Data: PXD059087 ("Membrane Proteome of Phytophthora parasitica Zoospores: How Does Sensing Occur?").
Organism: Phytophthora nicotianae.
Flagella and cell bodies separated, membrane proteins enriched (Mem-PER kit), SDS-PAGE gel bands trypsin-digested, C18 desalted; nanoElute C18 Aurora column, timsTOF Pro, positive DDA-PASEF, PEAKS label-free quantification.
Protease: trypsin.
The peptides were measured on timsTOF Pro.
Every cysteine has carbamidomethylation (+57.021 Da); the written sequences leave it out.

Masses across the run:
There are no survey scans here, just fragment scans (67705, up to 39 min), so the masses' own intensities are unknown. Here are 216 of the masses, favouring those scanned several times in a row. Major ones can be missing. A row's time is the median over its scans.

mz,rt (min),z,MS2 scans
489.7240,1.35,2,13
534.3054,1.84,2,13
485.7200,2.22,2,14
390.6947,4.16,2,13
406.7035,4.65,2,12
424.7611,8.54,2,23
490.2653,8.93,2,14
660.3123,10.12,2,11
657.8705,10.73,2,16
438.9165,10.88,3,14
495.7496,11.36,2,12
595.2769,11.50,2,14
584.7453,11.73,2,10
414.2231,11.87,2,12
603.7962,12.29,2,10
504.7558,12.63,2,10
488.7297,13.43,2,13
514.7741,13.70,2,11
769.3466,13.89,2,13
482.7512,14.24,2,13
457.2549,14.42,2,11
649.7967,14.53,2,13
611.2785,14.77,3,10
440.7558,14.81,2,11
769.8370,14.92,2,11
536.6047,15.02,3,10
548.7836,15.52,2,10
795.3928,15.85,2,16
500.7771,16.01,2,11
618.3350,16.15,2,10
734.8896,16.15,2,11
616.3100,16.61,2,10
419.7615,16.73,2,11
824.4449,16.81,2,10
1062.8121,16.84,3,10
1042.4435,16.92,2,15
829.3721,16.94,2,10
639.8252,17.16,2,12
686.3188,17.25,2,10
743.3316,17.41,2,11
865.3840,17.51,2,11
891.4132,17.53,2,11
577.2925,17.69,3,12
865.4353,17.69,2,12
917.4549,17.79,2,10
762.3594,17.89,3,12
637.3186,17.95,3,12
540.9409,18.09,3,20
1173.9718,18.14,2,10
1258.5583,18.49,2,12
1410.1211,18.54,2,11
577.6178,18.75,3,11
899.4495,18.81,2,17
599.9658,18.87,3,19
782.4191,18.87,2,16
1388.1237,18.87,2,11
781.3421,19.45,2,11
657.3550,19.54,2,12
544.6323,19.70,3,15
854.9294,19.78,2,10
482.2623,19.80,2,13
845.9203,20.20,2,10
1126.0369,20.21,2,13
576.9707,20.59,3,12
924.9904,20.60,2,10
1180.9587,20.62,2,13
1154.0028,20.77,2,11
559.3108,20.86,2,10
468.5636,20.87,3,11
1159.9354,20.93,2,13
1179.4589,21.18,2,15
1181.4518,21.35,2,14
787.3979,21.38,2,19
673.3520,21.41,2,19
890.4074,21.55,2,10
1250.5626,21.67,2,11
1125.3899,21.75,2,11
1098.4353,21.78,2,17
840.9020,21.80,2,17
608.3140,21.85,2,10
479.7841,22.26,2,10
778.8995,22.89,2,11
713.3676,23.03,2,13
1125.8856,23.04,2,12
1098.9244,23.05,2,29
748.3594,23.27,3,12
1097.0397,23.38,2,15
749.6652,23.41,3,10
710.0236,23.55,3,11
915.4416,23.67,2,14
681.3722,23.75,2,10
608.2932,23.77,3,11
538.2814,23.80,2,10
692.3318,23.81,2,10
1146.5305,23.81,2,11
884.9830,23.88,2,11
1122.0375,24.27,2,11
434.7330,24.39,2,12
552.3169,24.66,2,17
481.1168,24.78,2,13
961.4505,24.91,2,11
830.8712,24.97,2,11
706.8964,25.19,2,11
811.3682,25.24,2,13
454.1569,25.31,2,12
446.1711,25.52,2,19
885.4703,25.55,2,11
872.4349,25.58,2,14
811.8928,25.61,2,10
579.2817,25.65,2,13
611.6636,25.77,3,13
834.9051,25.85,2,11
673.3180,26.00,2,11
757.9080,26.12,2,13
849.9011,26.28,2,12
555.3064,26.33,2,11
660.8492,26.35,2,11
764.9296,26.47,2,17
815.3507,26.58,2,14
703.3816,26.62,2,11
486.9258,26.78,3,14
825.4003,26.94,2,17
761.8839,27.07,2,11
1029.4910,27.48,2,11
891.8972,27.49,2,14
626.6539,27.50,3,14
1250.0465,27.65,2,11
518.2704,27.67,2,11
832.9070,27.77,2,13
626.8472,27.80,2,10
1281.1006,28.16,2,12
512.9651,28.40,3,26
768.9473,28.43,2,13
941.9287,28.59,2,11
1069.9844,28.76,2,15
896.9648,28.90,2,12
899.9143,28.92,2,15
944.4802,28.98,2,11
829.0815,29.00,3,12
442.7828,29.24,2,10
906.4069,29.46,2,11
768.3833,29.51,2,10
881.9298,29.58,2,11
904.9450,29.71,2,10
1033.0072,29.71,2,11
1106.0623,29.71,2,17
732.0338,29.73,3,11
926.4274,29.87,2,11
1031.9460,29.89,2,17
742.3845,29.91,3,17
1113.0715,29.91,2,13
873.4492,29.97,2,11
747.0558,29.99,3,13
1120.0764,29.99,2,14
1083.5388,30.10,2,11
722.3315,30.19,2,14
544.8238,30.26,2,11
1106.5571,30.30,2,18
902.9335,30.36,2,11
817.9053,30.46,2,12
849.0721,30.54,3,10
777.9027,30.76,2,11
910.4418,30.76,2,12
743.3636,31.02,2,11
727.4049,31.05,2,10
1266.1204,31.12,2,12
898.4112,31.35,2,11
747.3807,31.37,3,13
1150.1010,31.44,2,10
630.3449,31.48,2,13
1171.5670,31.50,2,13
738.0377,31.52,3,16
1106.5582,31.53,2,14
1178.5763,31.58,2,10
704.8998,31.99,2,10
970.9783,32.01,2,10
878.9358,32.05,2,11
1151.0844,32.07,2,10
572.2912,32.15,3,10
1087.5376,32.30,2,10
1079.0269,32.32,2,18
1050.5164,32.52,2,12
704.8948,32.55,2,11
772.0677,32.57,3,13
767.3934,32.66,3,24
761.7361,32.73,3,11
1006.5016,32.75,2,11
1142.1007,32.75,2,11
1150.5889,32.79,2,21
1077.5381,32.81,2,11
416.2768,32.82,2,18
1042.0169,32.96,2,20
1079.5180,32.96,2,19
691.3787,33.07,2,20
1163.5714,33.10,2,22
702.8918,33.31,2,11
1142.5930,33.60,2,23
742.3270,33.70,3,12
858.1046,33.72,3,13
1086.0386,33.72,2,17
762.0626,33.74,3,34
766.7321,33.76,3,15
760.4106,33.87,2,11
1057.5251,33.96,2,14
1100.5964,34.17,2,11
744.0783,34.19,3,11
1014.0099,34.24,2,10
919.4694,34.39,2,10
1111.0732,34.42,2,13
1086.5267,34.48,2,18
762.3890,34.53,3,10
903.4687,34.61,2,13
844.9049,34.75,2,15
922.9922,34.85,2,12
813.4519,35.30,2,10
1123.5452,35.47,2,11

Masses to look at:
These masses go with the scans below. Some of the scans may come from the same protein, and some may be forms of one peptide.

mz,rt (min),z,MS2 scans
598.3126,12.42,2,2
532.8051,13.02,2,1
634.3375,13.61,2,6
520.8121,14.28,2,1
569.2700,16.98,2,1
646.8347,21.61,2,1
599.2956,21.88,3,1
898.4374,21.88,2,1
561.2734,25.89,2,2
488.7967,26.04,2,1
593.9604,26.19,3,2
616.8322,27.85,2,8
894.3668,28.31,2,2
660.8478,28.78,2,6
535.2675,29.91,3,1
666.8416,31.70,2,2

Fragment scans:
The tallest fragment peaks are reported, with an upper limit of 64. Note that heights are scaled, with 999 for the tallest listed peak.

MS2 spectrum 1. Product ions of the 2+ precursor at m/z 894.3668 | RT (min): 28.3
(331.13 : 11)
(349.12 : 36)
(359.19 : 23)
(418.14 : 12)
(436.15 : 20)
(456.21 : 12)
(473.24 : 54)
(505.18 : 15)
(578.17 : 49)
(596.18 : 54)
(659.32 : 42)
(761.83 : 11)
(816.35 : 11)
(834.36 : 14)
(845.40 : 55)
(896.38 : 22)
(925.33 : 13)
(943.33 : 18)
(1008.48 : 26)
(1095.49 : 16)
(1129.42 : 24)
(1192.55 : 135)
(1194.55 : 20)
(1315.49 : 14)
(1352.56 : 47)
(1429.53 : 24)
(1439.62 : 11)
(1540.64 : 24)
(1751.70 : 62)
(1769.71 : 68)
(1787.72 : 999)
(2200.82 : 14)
Interpretation: no peptide assigned

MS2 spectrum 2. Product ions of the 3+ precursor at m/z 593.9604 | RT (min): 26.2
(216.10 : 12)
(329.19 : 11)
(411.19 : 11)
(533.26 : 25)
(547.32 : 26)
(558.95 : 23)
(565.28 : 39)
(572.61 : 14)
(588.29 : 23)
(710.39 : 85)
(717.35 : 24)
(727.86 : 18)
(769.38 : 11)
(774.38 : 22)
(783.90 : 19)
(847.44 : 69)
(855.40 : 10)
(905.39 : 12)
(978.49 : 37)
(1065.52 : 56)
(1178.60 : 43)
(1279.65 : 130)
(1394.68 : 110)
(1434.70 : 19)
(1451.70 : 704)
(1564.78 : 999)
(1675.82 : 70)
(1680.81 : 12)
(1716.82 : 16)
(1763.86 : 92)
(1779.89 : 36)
Interpretation: SQLGDTLSMHYTGTLR 0.99
Annotation:
m/z 216.10: b2
m/z 329.19: b3
m/z 533.26: y9 2+
m/z 547.32: y5
m/z 588.29: precursor-NH3 3+
m/z 710.39: y6
m/z 717.35: y13-H2O 2+
m/z 774.38: y14-NH3 2+
m/z 847.44: y7
m/z 978.49: y8
m/z 1065.52: y9
m/z 1178.60: y10
m/z 1279.65: y11
m/z 1394.68: y12
m/z 1451.70: y13
m/z 1564.78: y14
m/z 1675.82: y15-NH3
m/z 1779.89: precursor

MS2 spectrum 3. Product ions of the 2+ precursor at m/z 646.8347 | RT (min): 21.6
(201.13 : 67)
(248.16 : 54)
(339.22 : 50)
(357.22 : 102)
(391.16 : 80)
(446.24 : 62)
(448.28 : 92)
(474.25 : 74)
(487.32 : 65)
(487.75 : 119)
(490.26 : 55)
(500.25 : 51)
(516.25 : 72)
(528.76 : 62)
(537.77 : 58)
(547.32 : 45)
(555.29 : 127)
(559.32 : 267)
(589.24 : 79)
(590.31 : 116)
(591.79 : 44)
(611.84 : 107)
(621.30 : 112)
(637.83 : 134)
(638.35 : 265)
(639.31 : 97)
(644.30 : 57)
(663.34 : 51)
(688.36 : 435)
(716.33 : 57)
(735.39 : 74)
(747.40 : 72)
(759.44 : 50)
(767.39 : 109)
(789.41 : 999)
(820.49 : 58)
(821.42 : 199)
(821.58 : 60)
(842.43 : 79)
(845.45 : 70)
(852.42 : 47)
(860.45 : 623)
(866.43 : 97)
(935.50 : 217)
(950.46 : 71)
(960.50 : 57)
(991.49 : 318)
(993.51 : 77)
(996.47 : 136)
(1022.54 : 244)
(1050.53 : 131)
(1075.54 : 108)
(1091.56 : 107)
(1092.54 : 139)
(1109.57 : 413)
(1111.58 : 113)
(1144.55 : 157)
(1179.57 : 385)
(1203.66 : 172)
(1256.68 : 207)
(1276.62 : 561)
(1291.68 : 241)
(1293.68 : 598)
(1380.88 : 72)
Interpretation: LSTMATEIEAAR 0.99
Annotation:
m/z 391.16: internal-STMA
m/z 537.77: y10-H2O 2+
m/z 559.32: y5
m/z 637.83: precursor-H2O 2+
m/z 688.36: y6
m/z 716.33: b7-H2O
m/z 789.41: y7
m/z 860.45: y8
m/z 991.49: y9
m/z 1092.54: y10
m/z 1179.57: y11

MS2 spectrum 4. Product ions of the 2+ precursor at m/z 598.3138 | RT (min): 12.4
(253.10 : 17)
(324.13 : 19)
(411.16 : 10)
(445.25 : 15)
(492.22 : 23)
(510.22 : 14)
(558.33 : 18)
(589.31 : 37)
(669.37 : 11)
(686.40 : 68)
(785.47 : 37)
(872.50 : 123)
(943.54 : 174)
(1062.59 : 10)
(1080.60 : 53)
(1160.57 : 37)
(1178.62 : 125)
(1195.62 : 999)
Interpretation: DHASVQINVGR 0.99
Annotation:
m/z 253.10: b2
m/z 324.13: b3
m/z 411.16: b4
m/z 445.25: y4
m/z 492.22: b5-H2O
m/z 510.22: b5
m/z 558.33: y5
m/z 589.31: precursor-H2O 2+
m/z 669.37: y6-NH3
m/z 686.40: y6
m/z 785.47: y7
m/z 872.50: y8
m/z 943.54: y9
m/z 1062.59: y10-H2O
m/z 1080.60: y10
m/z 1195.62: precursor

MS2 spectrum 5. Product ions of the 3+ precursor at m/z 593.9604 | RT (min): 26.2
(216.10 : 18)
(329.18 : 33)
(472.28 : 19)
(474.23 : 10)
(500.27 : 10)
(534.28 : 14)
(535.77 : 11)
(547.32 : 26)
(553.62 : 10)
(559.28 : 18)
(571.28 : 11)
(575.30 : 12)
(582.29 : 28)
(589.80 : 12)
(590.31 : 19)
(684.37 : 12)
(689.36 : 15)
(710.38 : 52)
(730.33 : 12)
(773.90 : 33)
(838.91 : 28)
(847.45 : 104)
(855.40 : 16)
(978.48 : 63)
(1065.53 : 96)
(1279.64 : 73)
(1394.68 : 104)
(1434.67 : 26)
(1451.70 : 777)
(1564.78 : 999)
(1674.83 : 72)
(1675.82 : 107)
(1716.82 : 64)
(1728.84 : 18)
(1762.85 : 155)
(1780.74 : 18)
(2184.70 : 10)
The same precursor as scan 2 and at about the same time. Recurring here: that scan's y6, y7, y8, y9, y11, y12, y13 and y14.
Interpretation: SQLGDTLSMHYTGTLR 0.99
Annotation:
m/z 216.10: b2
m/z 329.18: b3
m/z 547.32: y5
m/z 589.80: y10 2+
m/z 710.38: y6
m/z 773.90: y14-H2O 2+
m/z 847.45: y7
m/z 978.48: y8
m/z 1065.53: y9
m/z 1279.64: y11
m/z 1394.68: y12
m/z 1434.67: y13-NH3
m/z 1451.70: y13
m/z 1564.78: y14
m/z 1674.83: y15-H2O
m/z 1675.82: y15-NH3

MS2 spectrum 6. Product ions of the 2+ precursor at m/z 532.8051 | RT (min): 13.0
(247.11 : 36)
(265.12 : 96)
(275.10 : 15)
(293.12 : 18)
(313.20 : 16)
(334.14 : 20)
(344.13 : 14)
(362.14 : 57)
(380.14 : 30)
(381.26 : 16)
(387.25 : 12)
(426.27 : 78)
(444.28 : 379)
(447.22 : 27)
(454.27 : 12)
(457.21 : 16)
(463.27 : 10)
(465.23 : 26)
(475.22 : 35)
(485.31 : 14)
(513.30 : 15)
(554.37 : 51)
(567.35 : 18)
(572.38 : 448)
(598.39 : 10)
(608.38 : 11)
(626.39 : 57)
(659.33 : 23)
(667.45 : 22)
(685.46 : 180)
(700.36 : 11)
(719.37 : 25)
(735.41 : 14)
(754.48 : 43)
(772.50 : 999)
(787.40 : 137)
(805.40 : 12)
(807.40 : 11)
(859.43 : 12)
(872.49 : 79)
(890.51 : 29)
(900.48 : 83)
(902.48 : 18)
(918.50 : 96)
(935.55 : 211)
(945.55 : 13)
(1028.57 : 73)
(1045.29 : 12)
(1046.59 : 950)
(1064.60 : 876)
Interpretation: EYSIKPSLK 0.99
Annotation:
m/z 265.12: a2
m/z 275.10: b2-H2O
m/z 293.12: b2
m/z 362.14: b3-H2O
m/z 380.14: b3
m/z 426.27: y4-H2O
m/z 444.28: y4
m/z 475.22: b4-H2O
m/z 554.37: y5-H2O
m/z 572.38: y5
m/z 667.45: y6-H2O
m/z 685.46: y6
m/z 700.36: b6-H2O
m/z 754.48: y7-H2O
m/z 772.50: y7
m/z 787.40: b7-H2O
m/z 805.40: b7
m/z 900.48: b8-H2O
m/z 918.50: b8
m/z 935.55: y8
m/z 1064.60: precursor

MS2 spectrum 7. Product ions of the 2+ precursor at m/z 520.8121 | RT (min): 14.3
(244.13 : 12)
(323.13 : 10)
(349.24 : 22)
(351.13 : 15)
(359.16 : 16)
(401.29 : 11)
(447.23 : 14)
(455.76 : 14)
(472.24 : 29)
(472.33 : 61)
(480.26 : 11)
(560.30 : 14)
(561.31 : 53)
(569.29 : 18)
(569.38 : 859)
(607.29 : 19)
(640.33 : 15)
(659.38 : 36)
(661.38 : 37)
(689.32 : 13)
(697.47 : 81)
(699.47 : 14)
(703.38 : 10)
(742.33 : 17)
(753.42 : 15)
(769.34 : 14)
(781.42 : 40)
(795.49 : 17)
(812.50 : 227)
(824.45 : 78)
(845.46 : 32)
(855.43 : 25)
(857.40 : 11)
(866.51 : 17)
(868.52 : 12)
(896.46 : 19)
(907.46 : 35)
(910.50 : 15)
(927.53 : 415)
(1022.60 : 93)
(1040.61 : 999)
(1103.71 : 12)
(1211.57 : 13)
Interpretation: IDDKPALLR 0.99
Annotation:
m/z 349.24: y6 2+
m/z 359.16: internal-DDK
m/z 401.29: y3
m/z 455.76: y8-NH3 2+
m/z 472.24: b4
m/z 472.33: y4
m/z 569.38: y5
m/z 640.33: b6
m/z 697.47: y6
m/z 753.42: b7
m/z 795.49: y7-NH3
m/z 812.50: y7
m/z 866.51: b8
m/z 910.50: y8-NH3
m/z 927.53: y8
m/z 1040.61: precursor

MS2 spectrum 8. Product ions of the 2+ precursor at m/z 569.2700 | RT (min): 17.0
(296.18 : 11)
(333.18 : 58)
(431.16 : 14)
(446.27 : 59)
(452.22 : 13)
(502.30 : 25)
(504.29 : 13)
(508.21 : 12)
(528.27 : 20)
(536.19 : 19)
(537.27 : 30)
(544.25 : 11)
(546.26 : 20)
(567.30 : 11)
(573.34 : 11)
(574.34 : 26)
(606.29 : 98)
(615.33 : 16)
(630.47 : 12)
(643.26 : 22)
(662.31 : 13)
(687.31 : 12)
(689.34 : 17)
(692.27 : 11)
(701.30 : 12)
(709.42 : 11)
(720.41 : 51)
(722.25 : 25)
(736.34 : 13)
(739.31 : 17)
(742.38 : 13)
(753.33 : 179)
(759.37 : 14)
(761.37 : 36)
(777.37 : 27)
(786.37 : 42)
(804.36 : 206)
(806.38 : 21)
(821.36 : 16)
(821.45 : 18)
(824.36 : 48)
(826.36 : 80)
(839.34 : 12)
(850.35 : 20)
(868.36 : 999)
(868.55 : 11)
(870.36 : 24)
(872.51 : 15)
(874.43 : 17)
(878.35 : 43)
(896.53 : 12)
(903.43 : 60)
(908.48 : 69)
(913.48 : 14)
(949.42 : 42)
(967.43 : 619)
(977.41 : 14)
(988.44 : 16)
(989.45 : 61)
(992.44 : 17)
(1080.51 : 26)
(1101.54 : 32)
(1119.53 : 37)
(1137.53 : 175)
Interpretation: GLVDM[Oxidation]CIGEK 0.99
Annotation:
m/z 333.18: y3
m/z 536.19: internal-DM[Oxidation]CI
m/z 537.27: precursor-CH4SO 2+
m/z 606.29: y5
m/z 689.34: y6-CH4SO
m/z 692.27: b6
m/z 753.33: y6
m/z 804.36: y7-CH4SO
m/z 850.35: y7-H2O
m/z 868.36: y7
m/z 949.42: y8-H2O
m/z 967.43: y8
m/z 1080.51: y9
m/z 1137.53: precursor

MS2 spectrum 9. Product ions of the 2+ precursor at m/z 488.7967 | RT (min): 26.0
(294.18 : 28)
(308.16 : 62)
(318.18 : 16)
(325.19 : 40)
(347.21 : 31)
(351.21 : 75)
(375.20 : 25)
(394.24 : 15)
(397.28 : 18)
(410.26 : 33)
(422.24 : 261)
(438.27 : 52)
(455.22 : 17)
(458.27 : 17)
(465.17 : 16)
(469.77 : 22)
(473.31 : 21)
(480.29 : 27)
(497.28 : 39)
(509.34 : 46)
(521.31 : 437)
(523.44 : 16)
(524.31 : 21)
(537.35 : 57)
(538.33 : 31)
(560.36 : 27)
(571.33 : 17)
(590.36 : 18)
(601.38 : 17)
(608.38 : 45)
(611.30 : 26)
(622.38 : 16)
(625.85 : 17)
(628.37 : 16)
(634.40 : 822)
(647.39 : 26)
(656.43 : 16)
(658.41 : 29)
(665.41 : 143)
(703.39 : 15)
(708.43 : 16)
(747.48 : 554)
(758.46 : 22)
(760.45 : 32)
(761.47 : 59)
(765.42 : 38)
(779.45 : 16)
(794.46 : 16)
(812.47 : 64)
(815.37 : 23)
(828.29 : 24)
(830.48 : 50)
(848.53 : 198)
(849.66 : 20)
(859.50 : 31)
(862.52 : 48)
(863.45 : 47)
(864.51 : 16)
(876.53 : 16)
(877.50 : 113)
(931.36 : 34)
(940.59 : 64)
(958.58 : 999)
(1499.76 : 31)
Interpretation: QTILVAGFK 0.99
Annotation:
m/z 294.18: y2
m/z 325.19: b3-H2O
m/z 351.21: y3
m/z 375.20: internal-VAGF
m/z 397.28: internal-ILVA
m/z 422.24: y4
m/z 438.27: b4-H2O
m/z 521.31: y5
m/z 537.35: b5-H2O
m/z 538.33: b5-NH3
m/z 608.38: b6-H2O
m/z 634.40: y6
m/z 665.41: b7-H2O
m/z 747.48: y7
m/z 812.47: b8-H2O
m/z 830.48: b8
m/z 848.53: y8

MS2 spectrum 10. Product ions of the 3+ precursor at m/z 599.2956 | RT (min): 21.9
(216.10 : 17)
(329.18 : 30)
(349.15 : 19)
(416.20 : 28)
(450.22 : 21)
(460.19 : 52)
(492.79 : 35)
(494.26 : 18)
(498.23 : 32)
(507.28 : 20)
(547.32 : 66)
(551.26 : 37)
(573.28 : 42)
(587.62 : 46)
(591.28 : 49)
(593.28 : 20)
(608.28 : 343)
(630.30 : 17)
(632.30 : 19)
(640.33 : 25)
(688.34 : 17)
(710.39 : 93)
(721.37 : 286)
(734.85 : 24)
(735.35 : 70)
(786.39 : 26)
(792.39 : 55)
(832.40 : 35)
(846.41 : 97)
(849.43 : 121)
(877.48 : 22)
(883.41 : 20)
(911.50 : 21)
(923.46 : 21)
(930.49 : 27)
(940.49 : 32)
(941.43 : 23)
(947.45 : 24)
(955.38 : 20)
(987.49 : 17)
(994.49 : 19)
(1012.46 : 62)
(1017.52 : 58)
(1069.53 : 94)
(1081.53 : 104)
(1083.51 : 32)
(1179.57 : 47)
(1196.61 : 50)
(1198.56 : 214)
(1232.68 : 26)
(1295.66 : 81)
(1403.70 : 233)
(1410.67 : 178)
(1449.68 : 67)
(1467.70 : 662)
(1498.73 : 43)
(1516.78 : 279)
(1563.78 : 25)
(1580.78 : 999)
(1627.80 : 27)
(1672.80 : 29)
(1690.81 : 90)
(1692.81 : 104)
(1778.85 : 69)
Against scan 2, the neutral mass is about 16.01 Da heavier. The peaks in common include scan 2's b2, b3, y5 and y6. Moved by the same mass: that scan's y8 to 994.49, y9 to 1081.53, y11 to 1295.66, y12 to 1410.67, y13 to 1467.70.
Interpretation: SQLGDTLSM[Oxidation]HYTGTLR 0.99
Annotation:
m/z 216.10: b2
m/z 329.18: b3
m/z 547.32: y5
m/z 593.28: precursor-H2O 3+
m/z 710.39: y6
m/z 846.41: y15-NH3 2+
m/z 930.49: y8-CH4SO
m/z 994.49: y8
m/z 1017.52: y9-CH4SO
m/z 1081.53: y9
m/z 1295.66: y11
m/z 1403.70: y13-CH4SO
m/z 1410.67: y12
m/z 1449.68: y13-H2O
m/z 1467.70: y13
m/z 1516.78: y14-CH4SO
m/z 1563.78: y14-NH3
m/z 1580.78: y14
m/z 1690.81: y15-H2O
Likely also present: EGYQLGGFDGR [z=2] - y5 551.26, b5 591.28, y6 608.28, y7 721.37, y8 849.43

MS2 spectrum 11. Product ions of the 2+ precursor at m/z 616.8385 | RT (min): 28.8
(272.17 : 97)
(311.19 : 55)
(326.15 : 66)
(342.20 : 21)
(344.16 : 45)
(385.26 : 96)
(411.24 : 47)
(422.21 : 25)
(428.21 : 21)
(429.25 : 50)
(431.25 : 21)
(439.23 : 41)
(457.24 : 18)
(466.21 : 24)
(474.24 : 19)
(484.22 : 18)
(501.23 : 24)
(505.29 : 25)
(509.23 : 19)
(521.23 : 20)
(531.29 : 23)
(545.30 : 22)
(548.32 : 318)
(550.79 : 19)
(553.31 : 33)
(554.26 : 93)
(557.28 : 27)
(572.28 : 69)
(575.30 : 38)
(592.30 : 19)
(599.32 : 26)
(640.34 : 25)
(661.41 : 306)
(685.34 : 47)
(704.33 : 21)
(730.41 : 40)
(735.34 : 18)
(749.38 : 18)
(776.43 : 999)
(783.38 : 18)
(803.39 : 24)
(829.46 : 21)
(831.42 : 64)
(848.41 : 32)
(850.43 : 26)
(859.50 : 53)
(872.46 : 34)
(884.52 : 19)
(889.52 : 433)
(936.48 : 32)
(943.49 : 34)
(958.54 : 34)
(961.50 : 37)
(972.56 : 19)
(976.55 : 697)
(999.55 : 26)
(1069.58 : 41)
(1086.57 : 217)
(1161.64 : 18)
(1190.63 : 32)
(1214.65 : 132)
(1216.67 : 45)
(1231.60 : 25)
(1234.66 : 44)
Interpretation: AGQSIDIYIPR 0.99
Annotation:
m/z 272.17: y2
m/z 326.15: b4-H2O
m/z 344.16: b4
m/z 385.26: y3
m/z 429.25: a5
m/z 439.23: b5-H2O
m/z 457.24: b5
m/z 531.29: y4-NH3
m/z 548.32: y4
m/z 554.26: b6-H2O
m/z 572.28: b6
m/z 661.41: y5
m/z 685.34: b7
m/z 776.43: y6
m/z 848.41: b8
m/z 889.52: y7
m/z 943.49: b9-H2O
m/z 958.54: y8-H2O
m/z 961.50: b9
m/z 976.55: y8
m/z 1161.64: y10

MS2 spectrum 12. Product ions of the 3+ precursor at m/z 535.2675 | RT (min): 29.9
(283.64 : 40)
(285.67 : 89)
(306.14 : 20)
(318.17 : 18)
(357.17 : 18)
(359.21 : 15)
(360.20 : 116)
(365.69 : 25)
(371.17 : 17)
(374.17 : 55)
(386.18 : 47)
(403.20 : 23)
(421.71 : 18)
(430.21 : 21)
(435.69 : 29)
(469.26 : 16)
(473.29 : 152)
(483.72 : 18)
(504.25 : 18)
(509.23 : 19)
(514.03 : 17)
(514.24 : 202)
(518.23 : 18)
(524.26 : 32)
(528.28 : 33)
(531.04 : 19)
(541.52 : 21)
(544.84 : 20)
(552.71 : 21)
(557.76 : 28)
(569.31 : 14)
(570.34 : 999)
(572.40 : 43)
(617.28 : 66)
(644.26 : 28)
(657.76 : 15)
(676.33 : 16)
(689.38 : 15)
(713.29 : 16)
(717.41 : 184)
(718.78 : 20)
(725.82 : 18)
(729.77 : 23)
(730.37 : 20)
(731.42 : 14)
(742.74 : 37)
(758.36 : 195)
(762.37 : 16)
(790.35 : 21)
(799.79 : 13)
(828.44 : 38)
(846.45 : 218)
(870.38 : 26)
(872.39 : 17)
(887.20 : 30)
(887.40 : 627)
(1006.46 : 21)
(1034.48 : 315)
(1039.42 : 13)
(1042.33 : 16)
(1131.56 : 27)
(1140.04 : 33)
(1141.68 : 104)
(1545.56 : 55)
Interpretation: DRNQPFEFPLGAGR 0.90
Annotation:
m/z 285.67: y6 2+
m/z 359.21: y7 2+
m/z 360.20: y4
m/z 371.17: b6-NH3 2+
m/z 374.17: internal-PFE
m/z 386.18: b3
m/z 435.69: b7-NH3 2+
m/z 473.29: y5
m/z 509.23: b8-NH3 2+
m/z 514.24: b4
m/z 557.76: b9-NH3 2+
m/z 570.34: y6
m/z 717.41: y7
m/z 730.37: a6
m/z 758.36: b6
m/z 828.44: y8-H2O
m/z 846.45: y8
m/z 870.38: b7-NH3
m/z 887.40: b7
m/z 1034.48: b8

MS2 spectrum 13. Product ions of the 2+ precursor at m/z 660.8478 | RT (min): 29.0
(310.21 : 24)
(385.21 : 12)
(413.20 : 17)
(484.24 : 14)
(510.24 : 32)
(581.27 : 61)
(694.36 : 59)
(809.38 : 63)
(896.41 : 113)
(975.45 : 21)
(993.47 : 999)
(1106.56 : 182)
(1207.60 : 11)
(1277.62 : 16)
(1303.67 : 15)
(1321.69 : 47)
Interpretation: LTIPSDLAYGDR 0.99
Annotation:
m/z 310.21: b3-H2O
m/z 413.20: internal-IPSD
m/z 484.24: internal-PSDLA
m/z 510.24: y4
m/z 581.27: y5
m/z 694.36: y6
m/z 809.38: y7
m/z 896.41: y8
m/z 975.45: y9-H2O
m/z 993.47: y9
m/z 1106.56: y10
m/z 1207.60: y11

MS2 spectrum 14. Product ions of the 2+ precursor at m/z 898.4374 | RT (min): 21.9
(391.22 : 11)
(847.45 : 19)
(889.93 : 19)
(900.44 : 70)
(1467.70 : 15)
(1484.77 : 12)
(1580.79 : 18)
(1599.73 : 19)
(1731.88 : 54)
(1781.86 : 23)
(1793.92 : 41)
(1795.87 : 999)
Against scan 2, this peptide measures about 16.00 Da heavier. Shared peaks include scan 2's y7. Moved by the same mass: scan 2's y13 to 1467.70, y14 to 1580.79.
Interpretation: SQLGDTLSM[Oxidation]HYTGTLR 0.60 or anything else 0.40
Annotation:
m/z 847.45: y7
m/z 889.93: precursor-NH3 2+
m/z 1467.70: y13
m/z 1580.79: y14
m/z 1795.87: precursor

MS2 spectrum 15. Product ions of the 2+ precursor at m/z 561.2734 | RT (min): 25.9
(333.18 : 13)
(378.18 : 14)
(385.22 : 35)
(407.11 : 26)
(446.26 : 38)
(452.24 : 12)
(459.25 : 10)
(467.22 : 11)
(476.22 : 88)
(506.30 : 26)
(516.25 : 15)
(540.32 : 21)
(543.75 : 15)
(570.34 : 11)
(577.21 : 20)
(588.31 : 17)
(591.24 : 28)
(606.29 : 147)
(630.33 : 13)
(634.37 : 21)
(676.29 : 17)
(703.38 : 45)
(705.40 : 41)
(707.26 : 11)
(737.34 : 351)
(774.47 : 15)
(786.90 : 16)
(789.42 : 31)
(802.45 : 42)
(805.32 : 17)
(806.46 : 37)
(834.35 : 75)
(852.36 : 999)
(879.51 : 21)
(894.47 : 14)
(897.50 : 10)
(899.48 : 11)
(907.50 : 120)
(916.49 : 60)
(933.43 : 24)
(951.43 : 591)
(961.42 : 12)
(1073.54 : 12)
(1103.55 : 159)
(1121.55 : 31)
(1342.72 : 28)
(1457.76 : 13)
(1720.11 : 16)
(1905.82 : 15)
Relative to scan 8, the neutral mass is about 15.99 Da lighter. Shared peaks include that scan's y3 and y5. Moved by the same mass: scan 8's b6 to 676.29, y6 to 737.34, y7 to 852.36, y8 to 951.43.
Interpretation: GLVDMCIGEK 0.99
Annotation:
m/z 333.18: y3
m/z 407.11: internal-DMC
m/z 446.26: y4
m/z 467.22: y8-H2O 2+
m/z 476.22: y8 2+
m/z 516.25: b5
m/z 606.29: y5
m/z 676.29: b6
m/z 737.34: y6
m/z 834.35: y7-H2O
m/z 852.36: y7
m/z 933.43: y8-H2O
m/z 951.43: y8

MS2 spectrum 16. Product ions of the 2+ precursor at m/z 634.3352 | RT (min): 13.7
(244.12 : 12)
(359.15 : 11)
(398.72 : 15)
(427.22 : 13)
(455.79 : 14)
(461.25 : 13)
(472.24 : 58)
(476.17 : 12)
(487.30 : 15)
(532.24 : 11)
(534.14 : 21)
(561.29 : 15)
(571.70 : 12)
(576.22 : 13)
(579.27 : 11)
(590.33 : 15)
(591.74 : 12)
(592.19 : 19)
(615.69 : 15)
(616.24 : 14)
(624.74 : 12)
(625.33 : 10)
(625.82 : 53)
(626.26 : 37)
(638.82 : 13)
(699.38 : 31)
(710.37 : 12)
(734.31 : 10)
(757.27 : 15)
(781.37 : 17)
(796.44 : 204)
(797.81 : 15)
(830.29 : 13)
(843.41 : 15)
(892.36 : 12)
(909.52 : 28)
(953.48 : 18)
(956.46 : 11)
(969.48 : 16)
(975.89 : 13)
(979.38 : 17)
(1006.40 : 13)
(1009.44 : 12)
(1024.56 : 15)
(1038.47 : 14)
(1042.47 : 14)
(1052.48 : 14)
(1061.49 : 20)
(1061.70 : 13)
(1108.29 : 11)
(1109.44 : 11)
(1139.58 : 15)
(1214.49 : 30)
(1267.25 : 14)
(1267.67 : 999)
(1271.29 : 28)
Interpretation: KDDLPPDAQLR 0.99
Annotation:
m/z 244.12: b2
m/z 359.15: b3
m/z 398.72: y7 2+
m/z 472.24: b4
m/z 487.30: y4
m/z 561.29: y10-H2O 2+
m/z 625.33: precursor-H2O 2+
m/z 625.82: precursor-NH3 2+
m/z 699.38: y6
m/z 781.37: b7
m/z 796.44: y7
m/z 909.52: y8
m/z 1139.58: y10
m/z 1267.67: precursor

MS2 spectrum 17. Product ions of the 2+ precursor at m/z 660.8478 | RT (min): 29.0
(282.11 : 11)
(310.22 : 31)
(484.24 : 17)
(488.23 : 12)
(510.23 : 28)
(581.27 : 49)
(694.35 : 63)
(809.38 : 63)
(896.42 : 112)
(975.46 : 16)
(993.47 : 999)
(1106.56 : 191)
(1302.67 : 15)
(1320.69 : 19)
Same precursor as scan 13 and at about the same time. Recurring here: scan 13's y4, y5, y6, y7, y8, y9 and y10.
Interpretation: LTIPSDLAYGDR 0.99
Annotation:
m/z 310.22: b3-H2O
m/z 484.24: internal-PSDLA
m/z 488.23: y9-H2O 2+
m/z 510.23: y4
m/z 581.27: y5
m/z 694.35: y6
m/z 809.38: y7
m/z 896.42: y8
m/z 975.46: y9-H2O
m/z 993.47: y9
m/z 1106.56: y10
m/z 1320.69: precursor

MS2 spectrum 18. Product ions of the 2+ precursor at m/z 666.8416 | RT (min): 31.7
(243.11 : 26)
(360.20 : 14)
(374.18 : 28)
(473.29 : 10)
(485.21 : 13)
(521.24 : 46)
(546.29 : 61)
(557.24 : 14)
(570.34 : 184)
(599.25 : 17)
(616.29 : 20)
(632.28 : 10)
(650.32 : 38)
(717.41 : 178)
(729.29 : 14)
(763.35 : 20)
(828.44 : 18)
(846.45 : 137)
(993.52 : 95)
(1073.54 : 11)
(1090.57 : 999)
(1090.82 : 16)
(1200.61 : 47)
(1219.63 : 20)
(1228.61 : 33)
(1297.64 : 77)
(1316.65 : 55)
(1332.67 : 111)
Against scan 12, this peptide measures about 271.11 Da lighter. Recurring here: scan 12's y4, y5, y6, y7 and y8. Shifted by that mass: that scan's b8 to 763.35 (b6 here).
Interpretation: NQPFEFPLGAGR 0.99
Annotation:
m/z 243.11: b2
m/z 360.20: y4
m/z 374.18: internal-PFE
m/z 473.29: y5
m/z 521.24: internal-PFEF
m/z 570.34: y6
m/z 599.25: b5-NH3
m/z 717.41: y7
m/z 763.35: b6
m/z 828.44: y8-H2O
m/z 846.45: y8
m/z 993.52: y9
m/z 1073.54: y10-NH3
m/z 1090.57: y10
m/z 1332.67: precursor

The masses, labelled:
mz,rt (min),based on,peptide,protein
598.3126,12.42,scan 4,DHASVQINVGR,40S ribosomal protein S21 (W2MP07)
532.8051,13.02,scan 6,EYSIKPSLK,Uncharacterized protein (W2LHA4)
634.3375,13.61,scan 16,KDDLPPDAQLR,peptidylprolyl isomerase (W2I4S0)
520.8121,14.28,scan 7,IDDKPALLR,Uncharacterized protein (W2LHA4)
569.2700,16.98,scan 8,GLVDM[Oxidation]CIGEK,peptidylprolyl isomerase (W2I4S0)
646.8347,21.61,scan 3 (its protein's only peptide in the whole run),LSTMATEIEAAR,"Short-chain specific acyl-CoA dehydrogenase, mitochondrial (W2HXC0) (rests on one peptide)"
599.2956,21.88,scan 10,SQLGDTLSM[Oxidation]HYTGTLR,peptidylprolyl isomerase (W2I4S0)
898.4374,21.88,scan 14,SQLGDTLSM[Oxidation]HYTGTLR (uncertain),"peptidylprolyl isomerase (W2I4S0), if the peptide is right"
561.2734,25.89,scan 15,GLVDMCIGEK,peptidylprolyl isomerase (W2I4S0)
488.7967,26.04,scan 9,QTILVAGFK,Uncharacterized protein (W2LHA4)
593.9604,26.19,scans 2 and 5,SQLGDTLSMHYTGTLR,peptidylprolyl isomerase (W2I4S0)
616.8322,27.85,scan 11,AGQSIDIYIPR,40S ribosomal protein S21 (W2MP07)
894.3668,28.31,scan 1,not assigned,-
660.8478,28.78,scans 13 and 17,LTIPSDLAYGDR,peptidylprolyl isomerase (W2I4S0)
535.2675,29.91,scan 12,DRNQPFEFPLGAGR,peptidylprolyl isomerase (W2I4S0)
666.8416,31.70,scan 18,NQPFEFPLGAGR,peptidylprolyl isomerase (W2I4S0)

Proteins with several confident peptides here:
- Scans 2, 5, 8, 10, 12, 13, 15, 16, 17 and 18: 6 peptides of peptidylprolyl isomerase (L914_18163, W2I4S0). These scans cover residues 20-30, 44-59, 70-83, 91-100 and 103-114 of its 142 residues. Scan 14 may belong here too.
- Scans 4 and 11: 2 peptides of 40S ribosomal protein S21 (AM587_10011160, W2MP07). These scans cover residues 5-15 and 28-38 of its 79 residues.
- Scans 6, 7 and 9: 3 peptides of Uncharacterized protein (L917_06300, W2LHA4). These scans cover residues 287-295 and 365-382 of its 721 residues.